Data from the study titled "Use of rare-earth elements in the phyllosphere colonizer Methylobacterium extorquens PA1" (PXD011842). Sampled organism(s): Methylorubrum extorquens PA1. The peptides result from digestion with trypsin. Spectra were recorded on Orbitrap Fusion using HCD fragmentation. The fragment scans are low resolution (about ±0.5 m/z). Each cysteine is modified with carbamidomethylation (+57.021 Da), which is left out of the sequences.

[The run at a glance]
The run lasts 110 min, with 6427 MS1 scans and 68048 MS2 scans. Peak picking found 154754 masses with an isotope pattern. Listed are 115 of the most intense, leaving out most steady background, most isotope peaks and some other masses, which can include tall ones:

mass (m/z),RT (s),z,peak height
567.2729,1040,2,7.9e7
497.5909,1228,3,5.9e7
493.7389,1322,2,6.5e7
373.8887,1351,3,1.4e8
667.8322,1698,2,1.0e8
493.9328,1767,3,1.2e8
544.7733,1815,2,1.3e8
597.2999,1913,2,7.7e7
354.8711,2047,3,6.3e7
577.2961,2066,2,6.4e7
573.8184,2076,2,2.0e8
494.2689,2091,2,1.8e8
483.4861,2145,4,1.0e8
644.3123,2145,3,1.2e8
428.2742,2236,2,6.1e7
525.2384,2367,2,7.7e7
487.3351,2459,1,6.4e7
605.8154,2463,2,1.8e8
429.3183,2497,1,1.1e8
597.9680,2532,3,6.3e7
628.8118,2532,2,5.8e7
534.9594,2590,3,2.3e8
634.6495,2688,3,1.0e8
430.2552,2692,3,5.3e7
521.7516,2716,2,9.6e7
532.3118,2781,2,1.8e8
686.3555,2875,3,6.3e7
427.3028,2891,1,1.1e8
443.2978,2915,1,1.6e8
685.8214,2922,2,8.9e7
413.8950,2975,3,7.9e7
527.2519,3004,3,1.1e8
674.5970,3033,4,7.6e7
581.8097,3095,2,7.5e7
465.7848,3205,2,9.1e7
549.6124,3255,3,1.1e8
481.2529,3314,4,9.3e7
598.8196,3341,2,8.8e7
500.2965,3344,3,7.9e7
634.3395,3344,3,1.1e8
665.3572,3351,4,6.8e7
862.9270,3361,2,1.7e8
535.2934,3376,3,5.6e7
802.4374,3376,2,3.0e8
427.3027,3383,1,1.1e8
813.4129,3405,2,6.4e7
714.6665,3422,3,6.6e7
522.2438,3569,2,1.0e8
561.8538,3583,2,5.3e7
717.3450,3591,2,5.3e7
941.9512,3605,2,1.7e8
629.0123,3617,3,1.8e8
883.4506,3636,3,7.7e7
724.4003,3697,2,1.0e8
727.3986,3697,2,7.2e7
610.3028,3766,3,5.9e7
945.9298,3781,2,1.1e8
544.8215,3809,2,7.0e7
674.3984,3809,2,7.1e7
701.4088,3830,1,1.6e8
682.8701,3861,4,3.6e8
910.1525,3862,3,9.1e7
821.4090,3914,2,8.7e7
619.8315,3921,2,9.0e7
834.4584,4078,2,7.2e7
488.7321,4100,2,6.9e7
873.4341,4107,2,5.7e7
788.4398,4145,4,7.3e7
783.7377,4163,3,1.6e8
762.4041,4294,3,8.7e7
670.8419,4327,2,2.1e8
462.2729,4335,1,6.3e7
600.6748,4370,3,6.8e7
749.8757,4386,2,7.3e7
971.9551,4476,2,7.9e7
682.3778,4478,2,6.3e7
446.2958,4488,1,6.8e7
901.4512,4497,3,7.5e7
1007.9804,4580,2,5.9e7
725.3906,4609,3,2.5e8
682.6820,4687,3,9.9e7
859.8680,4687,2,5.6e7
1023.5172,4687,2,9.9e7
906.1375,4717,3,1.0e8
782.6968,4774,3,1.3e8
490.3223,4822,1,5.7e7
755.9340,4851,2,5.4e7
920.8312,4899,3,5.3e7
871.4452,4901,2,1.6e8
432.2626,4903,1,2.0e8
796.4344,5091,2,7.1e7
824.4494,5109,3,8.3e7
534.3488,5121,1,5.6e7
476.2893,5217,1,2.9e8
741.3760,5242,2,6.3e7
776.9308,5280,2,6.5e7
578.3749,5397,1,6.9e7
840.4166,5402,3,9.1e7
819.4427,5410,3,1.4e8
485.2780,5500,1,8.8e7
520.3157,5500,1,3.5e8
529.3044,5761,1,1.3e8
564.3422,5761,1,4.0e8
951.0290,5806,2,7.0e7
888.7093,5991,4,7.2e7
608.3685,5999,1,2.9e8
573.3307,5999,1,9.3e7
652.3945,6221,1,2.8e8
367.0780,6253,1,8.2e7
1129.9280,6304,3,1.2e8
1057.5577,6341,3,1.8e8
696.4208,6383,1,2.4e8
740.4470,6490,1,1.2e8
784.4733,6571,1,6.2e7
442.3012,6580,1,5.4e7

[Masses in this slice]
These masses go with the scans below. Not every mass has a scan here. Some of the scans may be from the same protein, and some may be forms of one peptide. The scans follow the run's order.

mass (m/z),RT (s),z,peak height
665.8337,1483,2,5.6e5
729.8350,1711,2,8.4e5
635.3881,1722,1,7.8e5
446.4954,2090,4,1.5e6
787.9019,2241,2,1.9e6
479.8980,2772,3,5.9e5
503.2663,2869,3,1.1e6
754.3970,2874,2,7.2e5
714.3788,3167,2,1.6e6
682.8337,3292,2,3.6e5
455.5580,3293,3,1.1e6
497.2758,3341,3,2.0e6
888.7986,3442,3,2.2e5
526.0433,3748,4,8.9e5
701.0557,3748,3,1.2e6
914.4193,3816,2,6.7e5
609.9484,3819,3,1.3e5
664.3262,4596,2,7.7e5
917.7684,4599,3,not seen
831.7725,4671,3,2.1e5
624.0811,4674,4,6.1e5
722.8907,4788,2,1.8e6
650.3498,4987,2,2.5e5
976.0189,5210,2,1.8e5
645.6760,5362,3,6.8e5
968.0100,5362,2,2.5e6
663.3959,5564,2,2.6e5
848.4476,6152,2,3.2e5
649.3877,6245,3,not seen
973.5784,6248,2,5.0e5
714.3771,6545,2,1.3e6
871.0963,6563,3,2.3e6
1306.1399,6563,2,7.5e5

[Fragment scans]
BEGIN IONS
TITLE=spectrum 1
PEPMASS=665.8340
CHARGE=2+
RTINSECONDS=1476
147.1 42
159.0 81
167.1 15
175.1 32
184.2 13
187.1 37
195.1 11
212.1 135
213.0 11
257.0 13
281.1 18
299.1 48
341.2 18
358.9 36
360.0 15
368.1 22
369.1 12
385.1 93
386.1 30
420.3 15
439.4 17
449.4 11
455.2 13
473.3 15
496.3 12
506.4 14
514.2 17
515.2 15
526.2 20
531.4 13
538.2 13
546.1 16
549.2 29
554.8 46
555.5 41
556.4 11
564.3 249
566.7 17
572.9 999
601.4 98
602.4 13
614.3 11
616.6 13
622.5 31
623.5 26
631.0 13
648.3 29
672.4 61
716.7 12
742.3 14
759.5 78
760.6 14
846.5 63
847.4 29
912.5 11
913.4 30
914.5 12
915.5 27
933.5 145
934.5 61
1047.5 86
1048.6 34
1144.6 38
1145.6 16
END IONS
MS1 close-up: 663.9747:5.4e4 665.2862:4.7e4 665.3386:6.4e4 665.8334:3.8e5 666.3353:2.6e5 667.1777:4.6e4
Rank 1: SVPNSSSASEPIR
Confidence: 0.99
Alternatives: n/a
Matched peaks: a2 (159.0), y1 (175.1), b2 (187.1), y3-NH3 (368.1), y3 (385.1), y3 isotope (386.1), y11++ (572.9), y5 (601.4), y5 isotope (602.4), y12++ (622.5), y6 (672.4), y7 (759.5), y7 isotope (760.6), y8 (846.5), y8 isotope (847.4), y9-H2O (915.5), y9 (933.5), y9 isotope (934.5), y10 (1047.5), y10 isotope (1048.6), y11 (1144.6), y11 isotope (1145.6)

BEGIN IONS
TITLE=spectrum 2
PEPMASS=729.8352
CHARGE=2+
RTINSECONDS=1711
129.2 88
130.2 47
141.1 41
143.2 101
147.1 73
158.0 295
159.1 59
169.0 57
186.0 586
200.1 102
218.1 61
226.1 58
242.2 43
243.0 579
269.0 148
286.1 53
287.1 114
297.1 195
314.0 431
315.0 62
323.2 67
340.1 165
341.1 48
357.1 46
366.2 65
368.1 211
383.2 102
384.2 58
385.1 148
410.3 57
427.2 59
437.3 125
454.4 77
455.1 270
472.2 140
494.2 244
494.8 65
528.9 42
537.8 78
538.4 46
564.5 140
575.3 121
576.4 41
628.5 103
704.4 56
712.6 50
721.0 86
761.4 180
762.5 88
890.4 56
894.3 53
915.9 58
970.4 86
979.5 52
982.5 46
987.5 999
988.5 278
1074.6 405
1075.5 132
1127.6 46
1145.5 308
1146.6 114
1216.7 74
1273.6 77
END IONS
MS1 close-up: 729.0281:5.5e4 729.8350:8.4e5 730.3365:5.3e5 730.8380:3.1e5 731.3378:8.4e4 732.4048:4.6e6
Rank 1: NAGAASPEGEGNWAK
Confidence: 0.99
Alternatives: n/a
Matched peaks: y1-H2O (129.2), y1 (147.1), a2 (158.0), b2-NH3 (169.0), b2 (186.0), y2-H2O (200.1), y2 (218.1), b3-NH3 (226.1), b3 (243.0), a4 (286.1), b4-NH3 (297.1), b4 (314.0), a5 (357.1), b5-NH3 (368.1), b5 (385.1), b6-H2O (454.4), b6-NH3 (455.1), b6 (472.2), y9++ (494.2), y10++ (537.8), y11-H2O++ (564.5), y5 (575.3), y5 isotope (576.4), y13-H2O++ (628.5), y6 (704.4), precursor-H2O++ (721.0), y7 (761.4), y7 isotope (762.5), y8 (890.4), y9-NH3 (970.4), y9 (987.5), y9 isotope (988.5), y10 (1074.6), y10 isotope (1075.5), y11-H2O (1127.6), y11 (1145.5), y11 isotope (1146.6), y12 (1216.7), y13 (1273.6)

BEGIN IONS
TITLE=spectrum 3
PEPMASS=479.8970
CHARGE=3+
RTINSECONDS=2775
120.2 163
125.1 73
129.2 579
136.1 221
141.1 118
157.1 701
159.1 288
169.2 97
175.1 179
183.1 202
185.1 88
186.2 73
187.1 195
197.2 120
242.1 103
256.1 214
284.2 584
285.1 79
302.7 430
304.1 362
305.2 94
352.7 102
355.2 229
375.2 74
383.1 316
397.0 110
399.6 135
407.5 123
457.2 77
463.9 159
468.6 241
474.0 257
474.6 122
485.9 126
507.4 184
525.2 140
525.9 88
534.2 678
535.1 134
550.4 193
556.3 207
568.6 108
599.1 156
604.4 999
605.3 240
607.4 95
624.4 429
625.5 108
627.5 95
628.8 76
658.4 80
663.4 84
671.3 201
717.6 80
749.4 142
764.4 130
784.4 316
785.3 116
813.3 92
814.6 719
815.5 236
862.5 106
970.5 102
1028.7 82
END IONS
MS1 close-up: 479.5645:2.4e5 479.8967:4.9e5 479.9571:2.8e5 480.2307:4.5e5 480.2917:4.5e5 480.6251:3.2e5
Rank 1: AIGEPWLDHDER
Confidence: 0.99
Alternatives: n/a
Matched peaks: a2 or y1-H2O (157.1), immonium W (159.1), y1 (175.1), b2 (185.1), b3 (242.1), y2 (304.1), b7-H2O++ (375.2), precursor-H2O+++ (474.0), y7++ (485.9), y8++ (534.2), y4 (556.3), y9++ (599.1), y10++ (627.5), y5 (671.3), b7-H2O (749.4), y6 (784.4), y6 isotope (785.3), y7 (970.5)

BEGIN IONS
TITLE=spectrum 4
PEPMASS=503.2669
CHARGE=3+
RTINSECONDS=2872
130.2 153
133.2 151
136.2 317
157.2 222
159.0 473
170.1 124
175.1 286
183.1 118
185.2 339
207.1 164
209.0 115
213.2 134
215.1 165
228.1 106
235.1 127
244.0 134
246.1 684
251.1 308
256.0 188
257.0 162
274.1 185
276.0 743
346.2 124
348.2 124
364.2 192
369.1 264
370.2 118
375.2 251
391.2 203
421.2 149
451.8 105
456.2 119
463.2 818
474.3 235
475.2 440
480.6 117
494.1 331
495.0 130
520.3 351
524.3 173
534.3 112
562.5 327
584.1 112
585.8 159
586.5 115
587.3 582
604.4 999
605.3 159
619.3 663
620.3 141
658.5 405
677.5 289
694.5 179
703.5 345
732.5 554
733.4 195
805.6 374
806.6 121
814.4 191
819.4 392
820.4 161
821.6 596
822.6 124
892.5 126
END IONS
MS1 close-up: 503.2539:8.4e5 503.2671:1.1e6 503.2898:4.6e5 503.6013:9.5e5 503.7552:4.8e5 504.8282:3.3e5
Rank 1: HLLVVDQVENDAR
Confidence: 0.99
Alternatives: n/a
Matched peaks: y1-H2O (157.2), y1 (175.1), y2-H2O (228.1), y2 (246.1), b2 (251.1), b3-H2O (346.2), b3 (364.2), b4 (463.2), y4 (475.2), b5 (562.5), y5 (604.4), y5 isotope (605.3), b6 (677.5), y6 (703.5), b7 (805.6), b7 isotope (806.6)

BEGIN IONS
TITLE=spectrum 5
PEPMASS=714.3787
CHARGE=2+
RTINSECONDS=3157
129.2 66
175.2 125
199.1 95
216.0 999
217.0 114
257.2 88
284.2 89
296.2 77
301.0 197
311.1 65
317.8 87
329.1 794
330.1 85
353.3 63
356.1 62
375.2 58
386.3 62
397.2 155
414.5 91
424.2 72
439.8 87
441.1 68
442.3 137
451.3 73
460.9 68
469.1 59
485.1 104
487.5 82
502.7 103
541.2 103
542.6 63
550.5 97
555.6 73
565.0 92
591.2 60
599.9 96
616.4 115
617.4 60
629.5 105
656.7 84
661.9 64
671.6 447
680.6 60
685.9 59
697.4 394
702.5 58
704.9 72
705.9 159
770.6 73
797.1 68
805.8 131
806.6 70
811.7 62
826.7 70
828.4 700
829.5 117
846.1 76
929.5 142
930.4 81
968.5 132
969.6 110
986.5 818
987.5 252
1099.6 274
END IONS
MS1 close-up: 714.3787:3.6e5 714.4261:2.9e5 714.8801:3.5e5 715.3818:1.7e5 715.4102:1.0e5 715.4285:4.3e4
Rank 1: TNLIGTPDQIAER
Confidence: 0.99
Alternatives: n/a
Matched peaks: y1 (175.2), b2-NH3 (199.1), b2 (216.0), b3-H2O (311.1), b3 (329.1), y3 (375.2), b4-H2O (424.2), b4 (442.3), y10++ (550.5), y5 (616.4), y5 isotope (617.4), b7 (697.4), y7 (828.4), y7 isotope (829.5), y8 (929.5), y8 isotope (930.4), y9-H2O (968.5), y9 (986.5), y9 isotope (987.5), y10 (1099.6)

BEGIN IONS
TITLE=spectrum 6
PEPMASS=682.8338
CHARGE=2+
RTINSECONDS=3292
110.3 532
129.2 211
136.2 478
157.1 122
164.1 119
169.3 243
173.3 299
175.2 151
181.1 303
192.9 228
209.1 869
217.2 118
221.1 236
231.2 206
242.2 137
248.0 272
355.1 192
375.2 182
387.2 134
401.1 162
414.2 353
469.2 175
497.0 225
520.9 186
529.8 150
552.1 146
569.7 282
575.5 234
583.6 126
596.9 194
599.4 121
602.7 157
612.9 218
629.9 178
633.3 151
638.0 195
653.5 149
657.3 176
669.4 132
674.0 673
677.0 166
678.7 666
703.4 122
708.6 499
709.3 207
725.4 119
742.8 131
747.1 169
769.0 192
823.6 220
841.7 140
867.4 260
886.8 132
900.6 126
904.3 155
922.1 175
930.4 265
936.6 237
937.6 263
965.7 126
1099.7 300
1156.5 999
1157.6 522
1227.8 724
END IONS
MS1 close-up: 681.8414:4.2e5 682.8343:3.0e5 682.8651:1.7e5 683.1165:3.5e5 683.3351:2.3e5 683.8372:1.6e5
Rank 1: HAGYLDGFELSR
Confidence: 0.99
Alternatives: n/a
Matched peaks: immonium Y (136.2), y1 (175.2), a2 (181.1), b2 (209.1), y6++ (355.1), y3 (375.2), y8++ (469.2), b6 (657.3), precursor-H2O++ (674.0), y6 (708.6), y7 (823.6), y8 (936.6), y9 (1099.7), y10 (1156.5), y10 isotope (1157.6), y11 (1227.8)

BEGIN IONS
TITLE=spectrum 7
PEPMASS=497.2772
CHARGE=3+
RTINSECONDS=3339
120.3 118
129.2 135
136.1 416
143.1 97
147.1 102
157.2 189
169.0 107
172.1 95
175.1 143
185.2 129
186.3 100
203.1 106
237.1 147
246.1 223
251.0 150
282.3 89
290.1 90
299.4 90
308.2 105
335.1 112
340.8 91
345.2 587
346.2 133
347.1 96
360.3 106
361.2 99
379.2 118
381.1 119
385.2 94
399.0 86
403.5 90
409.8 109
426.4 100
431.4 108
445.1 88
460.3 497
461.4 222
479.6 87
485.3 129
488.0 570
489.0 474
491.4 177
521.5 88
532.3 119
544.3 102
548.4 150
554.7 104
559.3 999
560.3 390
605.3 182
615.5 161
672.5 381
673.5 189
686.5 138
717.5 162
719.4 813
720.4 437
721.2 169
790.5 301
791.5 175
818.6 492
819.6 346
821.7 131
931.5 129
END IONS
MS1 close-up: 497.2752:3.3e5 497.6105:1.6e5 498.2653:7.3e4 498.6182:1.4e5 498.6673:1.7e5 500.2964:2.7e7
Rank 1: RVEYGNVIVDLGR
Confidence: 0.99
Alternatives: n/a
Matched peaks: immonium Y (136.1), y1-H2O (157.2), y1 (175.1), y3 (345.2), b6++ (360.3), b3 (385.2), b7++ (409.8), y4 (460.3), precursor-H2O+++ (491.4), b4 (548.4), y5 (559.3), y5 isotope (560.3), b5 (605.3), y6 (672.5), y6 isotope (673.5), b6 (719.4), b6 isotope (720.4), b7 (818.6), b8 (931.5)

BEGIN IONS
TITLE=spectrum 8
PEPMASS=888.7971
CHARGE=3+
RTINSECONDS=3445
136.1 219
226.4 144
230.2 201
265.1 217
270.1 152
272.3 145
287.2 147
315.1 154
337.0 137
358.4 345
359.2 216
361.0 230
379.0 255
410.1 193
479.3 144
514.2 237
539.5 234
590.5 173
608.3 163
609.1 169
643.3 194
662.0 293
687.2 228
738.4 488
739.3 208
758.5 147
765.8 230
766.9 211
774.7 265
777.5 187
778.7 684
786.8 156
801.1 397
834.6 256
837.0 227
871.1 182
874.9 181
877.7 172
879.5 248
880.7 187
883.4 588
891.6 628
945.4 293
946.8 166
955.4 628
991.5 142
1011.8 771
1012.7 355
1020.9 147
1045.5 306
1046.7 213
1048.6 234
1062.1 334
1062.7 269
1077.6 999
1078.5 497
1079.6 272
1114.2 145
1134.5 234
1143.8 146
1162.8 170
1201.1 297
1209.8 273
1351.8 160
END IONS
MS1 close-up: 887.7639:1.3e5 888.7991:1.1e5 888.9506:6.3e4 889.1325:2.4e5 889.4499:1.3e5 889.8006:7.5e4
Rank 1: YTNYTLKPKPGPNLPEIFQGGSSR
Confidence: 0.90
Alternatives: n/a
Matched peaks: immonium Y (136.1), b2 (265.1), b3 or b6++ (379.0), a4 (514.2), y10++ (539.5), b5 (643.3), y7 (738.4), y7 isotope (739.3), y15++ (778.7), y22+++ (801.1), y18++ (955.4), y19++ (1011.8), y20++ (1062.1), y10 (1077.6), y10 isotope (1078.5), y21++ (1143.8), y22++ (1201.1)

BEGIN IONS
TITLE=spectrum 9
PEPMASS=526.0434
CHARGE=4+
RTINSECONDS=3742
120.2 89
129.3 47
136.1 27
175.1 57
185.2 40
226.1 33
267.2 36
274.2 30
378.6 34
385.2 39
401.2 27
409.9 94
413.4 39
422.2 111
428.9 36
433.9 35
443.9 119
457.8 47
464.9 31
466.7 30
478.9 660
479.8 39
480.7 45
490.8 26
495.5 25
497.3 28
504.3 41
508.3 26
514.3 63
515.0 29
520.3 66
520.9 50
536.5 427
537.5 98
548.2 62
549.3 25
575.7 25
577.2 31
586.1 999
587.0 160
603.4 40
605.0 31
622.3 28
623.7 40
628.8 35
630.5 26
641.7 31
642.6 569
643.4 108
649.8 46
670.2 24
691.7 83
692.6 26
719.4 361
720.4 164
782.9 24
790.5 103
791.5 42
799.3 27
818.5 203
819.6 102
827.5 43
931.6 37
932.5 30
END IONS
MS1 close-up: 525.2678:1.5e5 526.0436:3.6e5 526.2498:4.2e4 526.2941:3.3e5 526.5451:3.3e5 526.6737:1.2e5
Relative to scan 7, this peptide measures about 611.33 Da heavier. Recurring here: that scan's b3, b4, b6, b7, b7++, b8 and y1.
Rank 1: RVEYGNVIVDLGRGEGIVR
Confidence: 0.99
Alternatives: n/a
Matched peaks: immonium Y (136.1), y1 (175.1), y2 (274.2), b3 (385.2), b7++ (409.9), y8++ (422.2), y9++ (478.9), y10++ (536.5), b4 (548.2), b4 isotope (549.3), y11++ (586.1), y12++ (642.6), y13++ (691.7), b6 (719.4), b6 isotope (720.4), a7 (790.5), b7 (818.5), b7 isotope (819.6), b8 (931.6)

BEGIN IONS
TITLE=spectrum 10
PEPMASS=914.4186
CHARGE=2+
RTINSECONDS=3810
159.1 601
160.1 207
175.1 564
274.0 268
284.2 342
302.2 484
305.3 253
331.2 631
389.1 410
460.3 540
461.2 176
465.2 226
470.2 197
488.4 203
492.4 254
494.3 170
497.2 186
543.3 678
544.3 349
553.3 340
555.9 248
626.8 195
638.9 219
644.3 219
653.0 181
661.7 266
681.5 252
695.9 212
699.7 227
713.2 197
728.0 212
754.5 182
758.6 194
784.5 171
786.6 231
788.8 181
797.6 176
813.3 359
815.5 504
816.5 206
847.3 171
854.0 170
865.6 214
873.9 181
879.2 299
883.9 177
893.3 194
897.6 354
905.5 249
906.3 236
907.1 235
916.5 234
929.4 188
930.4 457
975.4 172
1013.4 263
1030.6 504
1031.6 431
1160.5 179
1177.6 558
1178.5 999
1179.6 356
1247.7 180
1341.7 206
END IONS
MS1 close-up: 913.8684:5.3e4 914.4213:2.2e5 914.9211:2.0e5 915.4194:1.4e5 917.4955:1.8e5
Rank 1: VSDWYFTNGNTPDGVR
Confidence: 0.99
Alternatives: n/a
Matched peaks: y1 (175.1), y2 or a3 (274.0), b3-H2O (284.2), b3 (302.2), y3 (331.2), a4 (460.3), y9++ (465.2), b4-H2O (470.2), b4 (488.4), y5 (543.3), y6 (644.3), y7 (758.6), y8 (815.5), y8 isotope (816.5), precursor-H2O++ (905.5), y9 (929.4), b8 (1013.4), y10 (1030.6), y11-NH3 (1160.5), y11 (1177.6)

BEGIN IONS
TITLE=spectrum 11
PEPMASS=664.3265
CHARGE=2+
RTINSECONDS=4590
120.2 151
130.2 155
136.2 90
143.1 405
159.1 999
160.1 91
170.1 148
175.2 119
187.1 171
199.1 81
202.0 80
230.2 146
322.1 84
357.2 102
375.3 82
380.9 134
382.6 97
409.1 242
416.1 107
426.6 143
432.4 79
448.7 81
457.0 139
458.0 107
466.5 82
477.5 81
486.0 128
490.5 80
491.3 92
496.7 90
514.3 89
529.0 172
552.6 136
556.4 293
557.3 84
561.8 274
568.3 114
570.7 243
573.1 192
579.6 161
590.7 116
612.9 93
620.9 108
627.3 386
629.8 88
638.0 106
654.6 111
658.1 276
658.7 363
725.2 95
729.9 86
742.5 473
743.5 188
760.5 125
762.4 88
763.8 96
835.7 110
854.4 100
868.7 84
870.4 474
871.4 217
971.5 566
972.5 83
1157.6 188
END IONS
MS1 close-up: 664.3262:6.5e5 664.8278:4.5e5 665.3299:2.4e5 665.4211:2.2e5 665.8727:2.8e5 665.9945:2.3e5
Rank 1: GIWTQDAFSFR
Confidence: 0.99
Alternatives: n/a
Matched peaks: immonium F (120.2), a2 (143.1), immonium W (159.1), y1 (175.2), y2 (322.1), b3 (357.2), y4 (556.4), y4 isotope (557.3), b5-H2O (568.3), y5 (627.3), y6 (742.5), y6 isotope (743.5), y7 (870.4), y7 isotope (871.4), y8 (971.5), y8 isotope (972.5), y9 (1157.6)

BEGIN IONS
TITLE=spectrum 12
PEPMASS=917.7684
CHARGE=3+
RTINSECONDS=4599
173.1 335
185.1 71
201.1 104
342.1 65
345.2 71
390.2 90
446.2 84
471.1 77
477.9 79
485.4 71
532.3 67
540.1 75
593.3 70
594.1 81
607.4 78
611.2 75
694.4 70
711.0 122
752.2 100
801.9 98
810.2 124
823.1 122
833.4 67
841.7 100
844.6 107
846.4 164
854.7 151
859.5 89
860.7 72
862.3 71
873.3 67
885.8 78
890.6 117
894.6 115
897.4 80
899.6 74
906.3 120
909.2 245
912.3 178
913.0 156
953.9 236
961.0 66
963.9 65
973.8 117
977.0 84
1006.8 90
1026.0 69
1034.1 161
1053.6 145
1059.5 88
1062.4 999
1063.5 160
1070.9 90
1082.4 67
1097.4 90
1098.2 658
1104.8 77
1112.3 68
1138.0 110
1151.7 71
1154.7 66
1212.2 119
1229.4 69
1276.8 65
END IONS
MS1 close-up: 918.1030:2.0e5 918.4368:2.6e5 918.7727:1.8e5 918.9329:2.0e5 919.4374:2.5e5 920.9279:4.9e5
Rank 1: TVEDLAGCATDDLVGYTEGRGPEAVR
Confidence: 0.90
Alternatives: n/a
Matched peaks: a2 (173.1), b2 (201.1), y3 (345.2), y14++ (752.2), y15++ (810.2), y8 (841.7), b8 (846.4), b9-H2O (899.6), y18++ (953.9), y20++ or b20++ (1062.4), y21++ (1097.4)

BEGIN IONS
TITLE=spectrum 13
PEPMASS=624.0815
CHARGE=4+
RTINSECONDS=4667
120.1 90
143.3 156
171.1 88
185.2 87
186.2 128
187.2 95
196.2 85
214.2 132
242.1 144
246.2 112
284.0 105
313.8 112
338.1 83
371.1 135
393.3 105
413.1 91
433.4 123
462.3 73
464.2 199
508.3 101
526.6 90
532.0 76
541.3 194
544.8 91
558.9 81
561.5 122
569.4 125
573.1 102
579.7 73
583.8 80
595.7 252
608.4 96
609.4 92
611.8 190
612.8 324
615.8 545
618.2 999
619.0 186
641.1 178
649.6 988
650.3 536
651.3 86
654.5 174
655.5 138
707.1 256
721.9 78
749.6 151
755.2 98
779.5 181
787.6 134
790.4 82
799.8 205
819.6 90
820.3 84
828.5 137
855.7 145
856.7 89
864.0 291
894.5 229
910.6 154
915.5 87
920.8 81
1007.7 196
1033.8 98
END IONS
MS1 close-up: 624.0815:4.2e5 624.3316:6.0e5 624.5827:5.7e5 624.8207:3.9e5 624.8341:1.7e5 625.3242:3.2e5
Rank 1: AVLQEIIENADPDAVKAFGHEVK
Confidence: 0.99
Alternatives: n/a
Matched peaks: immonium F (120.1), b2 (171.1), y2 (246.2), b3 (284.0), y12+++ (433.4), b5 (541.3), y5 (569.4), y12++ (649.6), b6 (654.5), y13++ or b20+++ (707.1), y7 (787.6), b15++ or y15-H2O++ (790.4), y15++ (799.8), y16++ (864.0), y8 (915.5), y17++ (920.8)

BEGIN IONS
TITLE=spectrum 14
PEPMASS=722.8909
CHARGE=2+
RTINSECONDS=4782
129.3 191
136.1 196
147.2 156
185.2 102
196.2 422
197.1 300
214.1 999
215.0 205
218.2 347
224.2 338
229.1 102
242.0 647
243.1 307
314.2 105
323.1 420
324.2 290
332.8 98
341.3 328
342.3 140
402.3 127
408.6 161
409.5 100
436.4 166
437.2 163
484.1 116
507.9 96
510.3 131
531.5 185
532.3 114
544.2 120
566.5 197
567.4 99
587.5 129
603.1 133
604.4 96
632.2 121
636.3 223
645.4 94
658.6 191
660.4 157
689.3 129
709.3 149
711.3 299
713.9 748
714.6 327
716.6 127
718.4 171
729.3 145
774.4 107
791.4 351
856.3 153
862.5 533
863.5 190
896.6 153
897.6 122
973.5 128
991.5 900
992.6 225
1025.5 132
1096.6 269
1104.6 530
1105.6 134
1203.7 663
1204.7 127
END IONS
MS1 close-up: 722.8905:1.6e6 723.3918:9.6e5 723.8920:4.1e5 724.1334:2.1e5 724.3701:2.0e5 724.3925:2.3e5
Rank 1: QIVIEAMEEAIAK
Confidence: 0.99
Alternatives: n/a
Matched peaks: y1 (147.2), a2 (214.1), y2 (218.2), b2-H2O (224.2), b2 (242.0), b3 (341.3), y4 (402.3), b4-H2O (436.4), y6 (660.4), precursor-H2O++ (713.9), y7-NH3 (774.4), y7 (791.4), y8 (862.5), y8 isotope (863.5), b8-H2O (896.6), y9-H2O (973.5), y9 (991.5), y9 isotope (992.6), b9-H2O (1025.5), b10-H2O (1096.6), y10 (1104.6), y10 isotope (1105.6), y11 (1203.7), y11 isotope (1204.7)

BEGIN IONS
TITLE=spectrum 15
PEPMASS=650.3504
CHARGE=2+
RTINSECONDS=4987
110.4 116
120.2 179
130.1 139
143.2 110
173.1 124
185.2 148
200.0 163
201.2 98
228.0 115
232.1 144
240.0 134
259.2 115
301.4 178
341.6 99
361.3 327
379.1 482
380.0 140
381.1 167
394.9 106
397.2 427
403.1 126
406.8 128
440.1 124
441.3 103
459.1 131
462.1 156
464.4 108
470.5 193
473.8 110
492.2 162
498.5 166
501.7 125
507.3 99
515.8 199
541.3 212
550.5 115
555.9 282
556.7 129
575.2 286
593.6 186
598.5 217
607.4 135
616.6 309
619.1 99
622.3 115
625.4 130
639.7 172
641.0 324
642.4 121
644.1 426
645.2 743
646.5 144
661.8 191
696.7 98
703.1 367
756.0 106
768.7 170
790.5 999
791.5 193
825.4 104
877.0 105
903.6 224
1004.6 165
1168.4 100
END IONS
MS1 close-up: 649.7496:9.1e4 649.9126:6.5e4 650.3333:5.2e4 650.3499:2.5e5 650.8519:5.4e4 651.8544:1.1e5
Rank 1: (pyro)-QIATISQLTEGR
Confidence: 0.99
Alternatives: n/a
Matched peaks: y2 (232.1), y3 (361.3), b4-H2O (379.1), b4-H2O isotope (380.0), b4 (397.2), y4 (462.1), b5-H2O (492.2), y5 (575.2), precursor-H2O++ (641.0), y6 (703.1), y7 (790.5), y7 isotope (791.5), y8 (903.6), y9 (1004.6)

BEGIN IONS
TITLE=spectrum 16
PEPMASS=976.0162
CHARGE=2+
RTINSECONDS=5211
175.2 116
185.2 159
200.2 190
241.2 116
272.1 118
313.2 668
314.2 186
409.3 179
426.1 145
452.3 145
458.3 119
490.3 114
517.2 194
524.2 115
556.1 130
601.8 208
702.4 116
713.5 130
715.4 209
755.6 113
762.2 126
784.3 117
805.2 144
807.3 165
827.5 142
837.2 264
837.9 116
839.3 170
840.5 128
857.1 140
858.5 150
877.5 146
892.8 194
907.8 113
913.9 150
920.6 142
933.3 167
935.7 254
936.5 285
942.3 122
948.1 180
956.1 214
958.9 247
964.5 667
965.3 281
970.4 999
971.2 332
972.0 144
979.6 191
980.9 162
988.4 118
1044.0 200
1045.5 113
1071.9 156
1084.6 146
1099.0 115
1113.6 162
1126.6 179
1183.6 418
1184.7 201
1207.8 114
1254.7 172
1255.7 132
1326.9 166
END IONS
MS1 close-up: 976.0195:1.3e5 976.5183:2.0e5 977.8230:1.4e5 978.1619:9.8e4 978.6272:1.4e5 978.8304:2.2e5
Rank 1: LAQIAEAAGFDYALTQIR
Confidence: 0.99
Alternatives: n/a
Matched peaks: y1 (175.2), b2 (185.2), b3 (313.2), b4-NH3 (409.3), y4 (517.2), y8 (979.6), y9 (1126.6), y10 (1183.6), y10 isotope (1184.7), y11 (1254.7), y11 isotope (1255.7)

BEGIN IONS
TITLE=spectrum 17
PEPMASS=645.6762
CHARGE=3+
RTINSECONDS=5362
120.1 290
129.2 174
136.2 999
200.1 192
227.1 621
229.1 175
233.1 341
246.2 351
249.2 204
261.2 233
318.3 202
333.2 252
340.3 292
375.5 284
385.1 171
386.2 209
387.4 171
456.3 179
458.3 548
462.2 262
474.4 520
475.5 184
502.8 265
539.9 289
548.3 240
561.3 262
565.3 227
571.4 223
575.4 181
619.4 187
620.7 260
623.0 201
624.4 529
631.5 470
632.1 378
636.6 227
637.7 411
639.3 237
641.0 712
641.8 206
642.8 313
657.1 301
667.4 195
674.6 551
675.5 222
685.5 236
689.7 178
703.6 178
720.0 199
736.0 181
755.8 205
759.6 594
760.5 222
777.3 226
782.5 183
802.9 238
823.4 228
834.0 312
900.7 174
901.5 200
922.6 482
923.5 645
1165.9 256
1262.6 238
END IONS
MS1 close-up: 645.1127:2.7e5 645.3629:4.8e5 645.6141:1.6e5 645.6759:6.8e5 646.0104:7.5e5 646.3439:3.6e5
Rank 1: LFGQEVPEIYDGIVEVK
Confidence: 0.99
Alternatives: n/a
Matched peaks: immonium F (120.1), y1-H2O (129.2), immonium Y (136.2), a2 (233.1), y2 (246.2), b2 (261.2), b3 (318.3), y3 (375.5), y8++ (462.2), y4 (474.4), y4 isotope (475.5), b5 (575.4), y11++ (631.5), b11-H2O++ (637.7), b6 (674.6), b6 isotope (675.5), y7 (759.6), y7 isotope (760.5), b8 (900.7), y8 (922.6)

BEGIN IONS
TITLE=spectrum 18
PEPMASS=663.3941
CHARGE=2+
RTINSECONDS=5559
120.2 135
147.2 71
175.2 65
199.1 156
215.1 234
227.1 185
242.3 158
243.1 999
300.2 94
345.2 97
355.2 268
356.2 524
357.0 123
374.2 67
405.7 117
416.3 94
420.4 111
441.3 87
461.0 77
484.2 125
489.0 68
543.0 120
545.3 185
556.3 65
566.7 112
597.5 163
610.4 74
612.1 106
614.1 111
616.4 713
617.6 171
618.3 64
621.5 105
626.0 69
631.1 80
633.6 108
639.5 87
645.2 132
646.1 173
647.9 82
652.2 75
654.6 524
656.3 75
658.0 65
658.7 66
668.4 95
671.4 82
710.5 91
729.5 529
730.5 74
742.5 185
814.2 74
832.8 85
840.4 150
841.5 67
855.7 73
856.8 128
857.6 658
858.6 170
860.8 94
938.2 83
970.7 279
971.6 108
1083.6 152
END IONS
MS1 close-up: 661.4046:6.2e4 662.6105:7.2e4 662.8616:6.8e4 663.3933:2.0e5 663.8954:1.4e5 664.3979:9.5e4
Rank 1: LELLQIAEAVAR
Confidence: 0.99
Alternatives: n/a
Matched peaks: y1 (175.2), a2 (215.1), b2 (243.1), y3 (345.2), b3 (356.2), b3 isotope (357.0), y4 (416.3), a4 (441.3), y5 (545.3), b5 (597.5), y6 (616.4), precursor-H2O++ (654.6), b6 (710.5), y7 (729.5), y7 isotope (730.5), y8-NH3 (840.4), y8-NH3 isotope (841.5), y8 (857.6), y8 isotope (858.6), y9 (970.7), y9 isotope (971.6), y10 (1083.6)

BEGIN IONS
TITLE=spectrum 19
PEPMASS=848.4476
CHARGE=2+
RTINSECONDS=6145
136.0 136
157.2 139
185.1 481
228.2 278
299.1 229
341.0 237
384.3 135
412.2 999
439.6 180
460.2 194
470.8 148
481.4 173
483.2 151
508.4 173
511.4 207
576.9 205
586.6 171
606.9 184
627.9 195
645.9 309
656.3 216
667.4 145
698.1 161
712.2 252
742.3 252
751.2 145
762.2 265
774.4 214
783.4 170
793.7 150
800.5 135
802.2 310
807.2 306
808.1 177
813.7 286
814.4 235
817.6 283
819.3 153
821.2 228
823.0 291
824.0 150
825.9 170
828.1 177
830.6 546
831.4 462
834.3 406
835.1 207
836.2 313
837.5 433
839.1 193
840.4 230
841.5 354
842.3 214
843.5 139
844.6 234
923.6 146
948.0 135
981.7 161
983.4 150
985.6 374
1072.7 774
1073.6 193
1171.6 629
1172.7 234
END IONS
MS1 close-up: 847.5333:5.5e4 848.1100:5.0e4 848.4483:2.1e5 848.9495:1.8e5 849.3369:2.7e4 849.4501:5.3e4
Rank 1: IAINIVSGWFSGEFR
Confidence: 0.99
Alternatives: n/a
Matched peaks: a2 (157.2), b2 (185.1), a4 (384.3), b4 (412.2), b5-NH3 or y4 (508.4), y10++ (586.6), y6 (742.3), y8 (985.6), y9 (1072.7), y9 isotope (1073.6), y10 (1171.6), y10 isotope (1172.7)

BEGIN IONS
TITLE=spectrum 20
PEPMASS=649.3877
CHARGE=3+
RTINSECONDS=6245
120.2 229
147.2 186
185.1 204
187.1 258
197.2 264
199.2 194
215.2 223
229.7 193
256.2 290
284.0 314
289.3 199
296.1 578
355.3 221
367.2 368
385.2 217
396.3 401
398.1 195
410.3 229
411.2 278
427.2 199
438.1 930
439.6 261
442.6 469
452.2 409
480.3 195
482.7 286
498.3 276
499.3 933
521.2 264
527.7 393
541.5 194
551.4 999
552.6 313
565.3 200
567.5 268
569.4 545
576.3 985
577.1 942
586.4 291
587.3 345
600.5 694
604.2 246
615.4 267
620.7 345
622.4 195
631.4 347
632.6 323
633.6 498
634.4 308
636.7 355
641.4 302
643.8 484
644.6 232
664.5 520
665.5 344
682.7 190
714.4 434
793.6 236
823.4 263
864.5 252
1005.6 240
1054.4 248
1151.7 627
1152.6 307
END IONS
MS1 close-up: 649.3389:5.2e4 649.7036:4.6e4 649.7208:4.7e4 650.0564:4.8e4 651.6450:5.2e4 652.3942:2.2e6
Rank 1: LTVIAAILPGPWNPTLAAK
Confidence: 0.99
Alternatives: n/a
Matched peaks: y1 (147.2), a2 (187.1), b2-H2O (197.2), b2 (215.2), y3 (289.3), b4 (427.2), b9-H2O++ (438.1), b5-H2O (480.3), b5 (498.3), y9++ (499.3), y10++ (527.7), b6-H2O (551.4), y11-H2O++ (567.5), b6 (569.4), y11++ (576.3), y6 (600.5), y12++ (632.6), precursor-H2O+++ (643.8), b7-H2O (664.5), b7 (682.7), y7 (714.4), y10 (1054.4), y11 (1151.7), y11 isotope (1152.6)

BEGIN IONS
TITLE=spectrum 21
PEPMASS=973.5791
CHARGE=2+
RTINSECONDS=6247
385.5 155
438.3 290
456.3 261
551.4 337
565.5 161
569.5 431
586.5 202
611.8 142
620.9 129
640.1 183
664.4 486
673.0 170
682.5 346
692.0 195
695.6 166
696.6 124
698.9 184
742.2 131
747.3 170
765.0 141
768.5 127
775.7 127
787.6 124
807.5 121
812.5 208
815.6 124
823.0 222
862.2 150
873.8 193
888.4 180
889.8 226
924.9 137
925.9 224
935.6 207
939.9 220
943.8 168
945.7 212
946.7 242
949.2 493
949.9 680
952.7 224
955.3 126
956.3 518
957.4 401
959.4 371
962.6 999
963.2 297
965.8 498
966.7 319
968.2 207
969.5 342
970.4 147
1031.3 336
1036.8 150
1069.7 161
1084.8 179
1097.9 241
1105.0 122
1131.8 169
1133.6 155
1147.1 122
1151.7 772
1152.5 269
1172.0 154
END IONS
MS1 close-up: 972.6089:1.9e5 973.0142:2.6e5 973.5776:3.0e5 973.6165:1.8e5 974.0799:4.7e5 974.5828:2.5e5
The same neutral mass as scan 20, at another charge and at about the same time. Recurring here: that scan's b6, b7 and y11.
Rank 1: LTVIAAILPGPWNPTLAAK
Confidence: 0.60
Alternatives: something unlisted - 0.40
Matched peaks: b6-H2O (551.4), b6 (569.5), b7-H2O (664.4), b7 (682.5), y11-H2O (1133.6), y11 (1151.7), y11 isotope (1152.5)

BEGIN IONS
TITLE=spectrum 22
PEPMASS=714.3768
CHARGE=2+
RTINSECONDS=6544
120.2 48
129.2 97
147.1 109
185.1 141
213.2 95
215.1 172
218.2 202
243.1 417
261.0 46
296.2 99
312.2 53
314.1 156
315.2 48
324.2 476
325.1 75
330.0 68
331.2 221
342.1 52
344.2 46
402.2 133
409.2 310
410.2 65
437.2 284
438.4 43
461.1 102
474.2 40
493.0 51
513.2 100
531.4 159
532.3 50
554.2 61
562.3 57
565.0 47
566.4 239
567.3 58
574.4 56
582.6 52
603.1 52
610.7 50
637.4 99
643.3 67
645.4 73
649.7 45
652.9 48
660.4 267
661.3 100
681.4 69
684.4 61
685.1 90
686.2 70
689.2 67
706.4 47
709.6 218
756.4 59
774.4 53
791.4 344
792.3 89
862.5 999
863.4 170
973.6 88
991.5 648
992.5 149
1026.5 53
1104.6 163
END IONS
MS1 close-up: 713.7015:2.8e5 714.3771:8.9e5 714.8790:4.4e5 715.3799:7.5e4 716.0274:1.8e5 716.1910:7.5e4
Compared with scan 14, the neutral mass is about 17.03 Da lighter. The peaks in common include scan 14's y1, y2, y4, y6, y7, y8, y9 and y10. Shifted by that mass: scan 14's b3 to 324.2.
Rank 1: (pyro)-QIVIEAMEEAIAK
Confidence: 0.99
Alternatives: n/a
Matched peaks: y1-H2O (129.2), y1 (147.1), y2 (218.2), a3 (296.2), b3 (324.2), y3 (331.2), y4 (402.2), a4 (409.2), b4 (437.2), b4 isotope (438.4), y5 (531.4), y5 isotope (532.3), b5 (566.4), b5 isotope (567.3), b6 (637.4), y6-NH3 (643.3), y6 (660.4), y6 isotope (661.3), y7-NH3 (774.4), y7 (791.4), y7 isotope (792.3), y8 (862.5), y8 isotope (863.4), y9-H2O (973.6), y9 (991.5), y9 isotope (992.5), b9 (1026.5), y10 (1104.6)

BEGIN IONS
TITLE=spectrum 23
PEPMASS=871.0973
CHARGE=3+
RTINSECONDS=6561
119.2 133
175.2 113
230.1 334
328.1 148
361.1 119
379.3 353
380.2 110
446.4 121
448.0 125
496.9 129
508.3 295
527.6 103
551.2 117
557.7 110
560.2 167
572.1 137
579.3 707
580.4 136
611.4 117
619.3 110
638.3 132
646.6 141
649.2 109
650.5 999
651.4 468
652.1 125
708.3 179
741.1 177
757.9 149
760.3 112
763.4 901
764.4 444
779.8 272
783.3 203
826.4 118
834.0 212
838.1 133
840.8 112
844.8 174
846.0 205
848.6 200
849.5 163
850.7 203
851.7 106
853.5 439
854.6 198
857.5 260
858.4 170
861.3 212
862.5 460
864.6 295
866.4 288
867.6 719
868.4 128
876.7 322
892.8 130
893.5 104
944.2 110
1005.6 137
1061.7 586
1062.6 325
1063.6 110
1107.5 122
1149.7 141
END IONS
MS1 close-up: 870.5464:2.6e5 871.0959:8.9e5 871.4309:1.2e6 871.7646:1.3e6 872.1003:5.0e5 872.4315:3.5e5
Rank 1: TQAFMEALDVDETVGQLLAAEGFR
Confidence: 0.99
Alternatives: n/a
Matched peaks: y1 (175.2), b2 (230.1), y3 (379.3), y3 isotope (380.2), y4 (508.3), y5 or b5 (579.3), y6 (650.5), y6 isotope (651.4), b6 (708.3), y7 (763.4), y7 isotope (764.4), y8 (876.7), y10 (1061.7), y10 isotope (1062.6)

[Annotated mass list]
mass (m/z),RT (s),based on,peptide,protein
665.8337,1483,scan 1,SVPNSSSASEPIR,Alkanesulfonate monooxygenase (B7KYL6)
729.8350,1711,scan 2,NAGAASPEGEGNWAK,Alkanesulfonate monooxygenase (B7KYL6)
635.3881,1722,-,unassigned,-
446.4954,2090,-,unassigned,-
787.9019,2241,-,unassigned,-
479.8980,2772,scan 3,AIGEPWLDHDER,Alkanesulfonate monooxygenase (B7KYL6)
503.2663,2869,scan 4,HLLVVDQVENDAR,nusA
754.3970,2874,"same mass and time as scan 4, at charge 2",HLLVVDQVENDAR,nusA
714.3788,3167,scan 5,TNLIGTPDQIAER,Alkanesulfonate monooxygenase (B7KYL6)
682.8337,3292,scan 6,HAGYLDGFELSR,nusA
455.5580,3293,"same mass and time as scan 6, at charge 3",HAGYLDGFELSR,nusA
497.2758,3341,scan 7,RVEYGNVIVDLGR,nusA
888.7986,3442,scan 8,YTNYTLKPKPGPNLPEIFQGGSSR,Alkanesulfonate monooxygenase (B7KYL6)
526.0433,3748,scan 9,RVEYGNVIVDLGRGEGIVR,nusA
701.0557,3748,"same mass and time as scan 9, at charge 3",RVEYGNVIVDLGRGEGIVR,nusA
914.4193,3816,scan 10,VSDWYFTNGNTPDGVR,Alkanesulfonate monooxygenase (B7KYL6)
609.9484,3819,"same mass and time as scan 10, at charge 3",VSDWYFTNGNTPDGVR,Alkanesulfonate monooxygenase (B7KYL6)
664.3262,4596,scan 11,GIWTQDAFSFR,Alkanesulfonate monooxygenase (B7KYL6)
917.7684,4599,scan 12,TVEDLAGCATDDLVGYTEGRGPEAVR,nusA
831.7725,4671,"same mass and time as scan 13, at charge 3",AVLQEIIENADPDAVKAFGHEVK,Alkanesulfonate monooxygenase (B7KYL6)
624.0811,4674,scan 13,AVLQEIIENADPDAVKAFGHEVK,Alkanesulfonate monooxygenase (B7KYL6)
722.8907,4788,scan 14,QIVIEAMEEAIAK,nusA
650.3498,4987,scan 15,(pyro)-QIATISQLTEGR,Alkanesulfonate monooxygenase (B7KYL6)
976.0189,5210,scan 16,LAQIAEAAGFDYALTQIR,Alkanesulfonate monooxygenase (B7KYL6)
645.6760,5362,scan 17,LFGQEVPEIYDGIVEVK,nusA
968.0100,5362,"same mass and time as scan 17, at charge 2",LFGQEVPEIYDGIVEVK,nusA
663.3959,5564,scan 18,LELLQIAEAVAR,nusA
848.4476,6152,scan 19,IAINIVSGWFSGEFR,Alkanesulfonate monooxygenase (B7KYL6)
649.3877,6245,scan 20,LTVIAAILPGPWNPTLAAK,Alkanesulfonate monooxygenase (B7KYL6)
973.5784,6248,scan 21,LTVIAAILPGPWNPTLAAK (uncertain),"Alkanesulfonate monooxygenase (B7KYL6), if the peptide is right"
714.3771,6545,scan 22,(pyro)-QIVIEAMEEAIAK,nusA
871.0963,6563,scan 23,TQAFMEALDVDETVGQLLAAEGFR,nusA
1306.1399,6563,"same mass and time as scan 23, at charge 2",TQAFMEALDVDETVGQLLAAEGFR,nusA

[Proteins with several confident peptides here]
- Scans 1, 2, 3, 5, 8, 10, 11, 13, 15, 16, 19 and 20: 12 peptides of Alkanesulfonate monooxygenase (Mchl_3956, B7KYL6, Methylorubrum extorquens). These scans cover residues 2-14, 45-62, 89-146, 159-169, 175-198, 207-222, 258-295 and 310-322 of its 370 residues. Scan 21 may belong here too.
- Scans 4, 6, 7, 9, 12, 14, 17, 18, 22 and 23: 9 peptides of Transcription termination/antitermination protein NusA (nusA, A0A2N9AQV6, Methylorubrum extorquens). These scans cover residues 9-20, 27-39, 67-79, 150-168, 213-229, 361-384 and 460-497 of its 545 residues.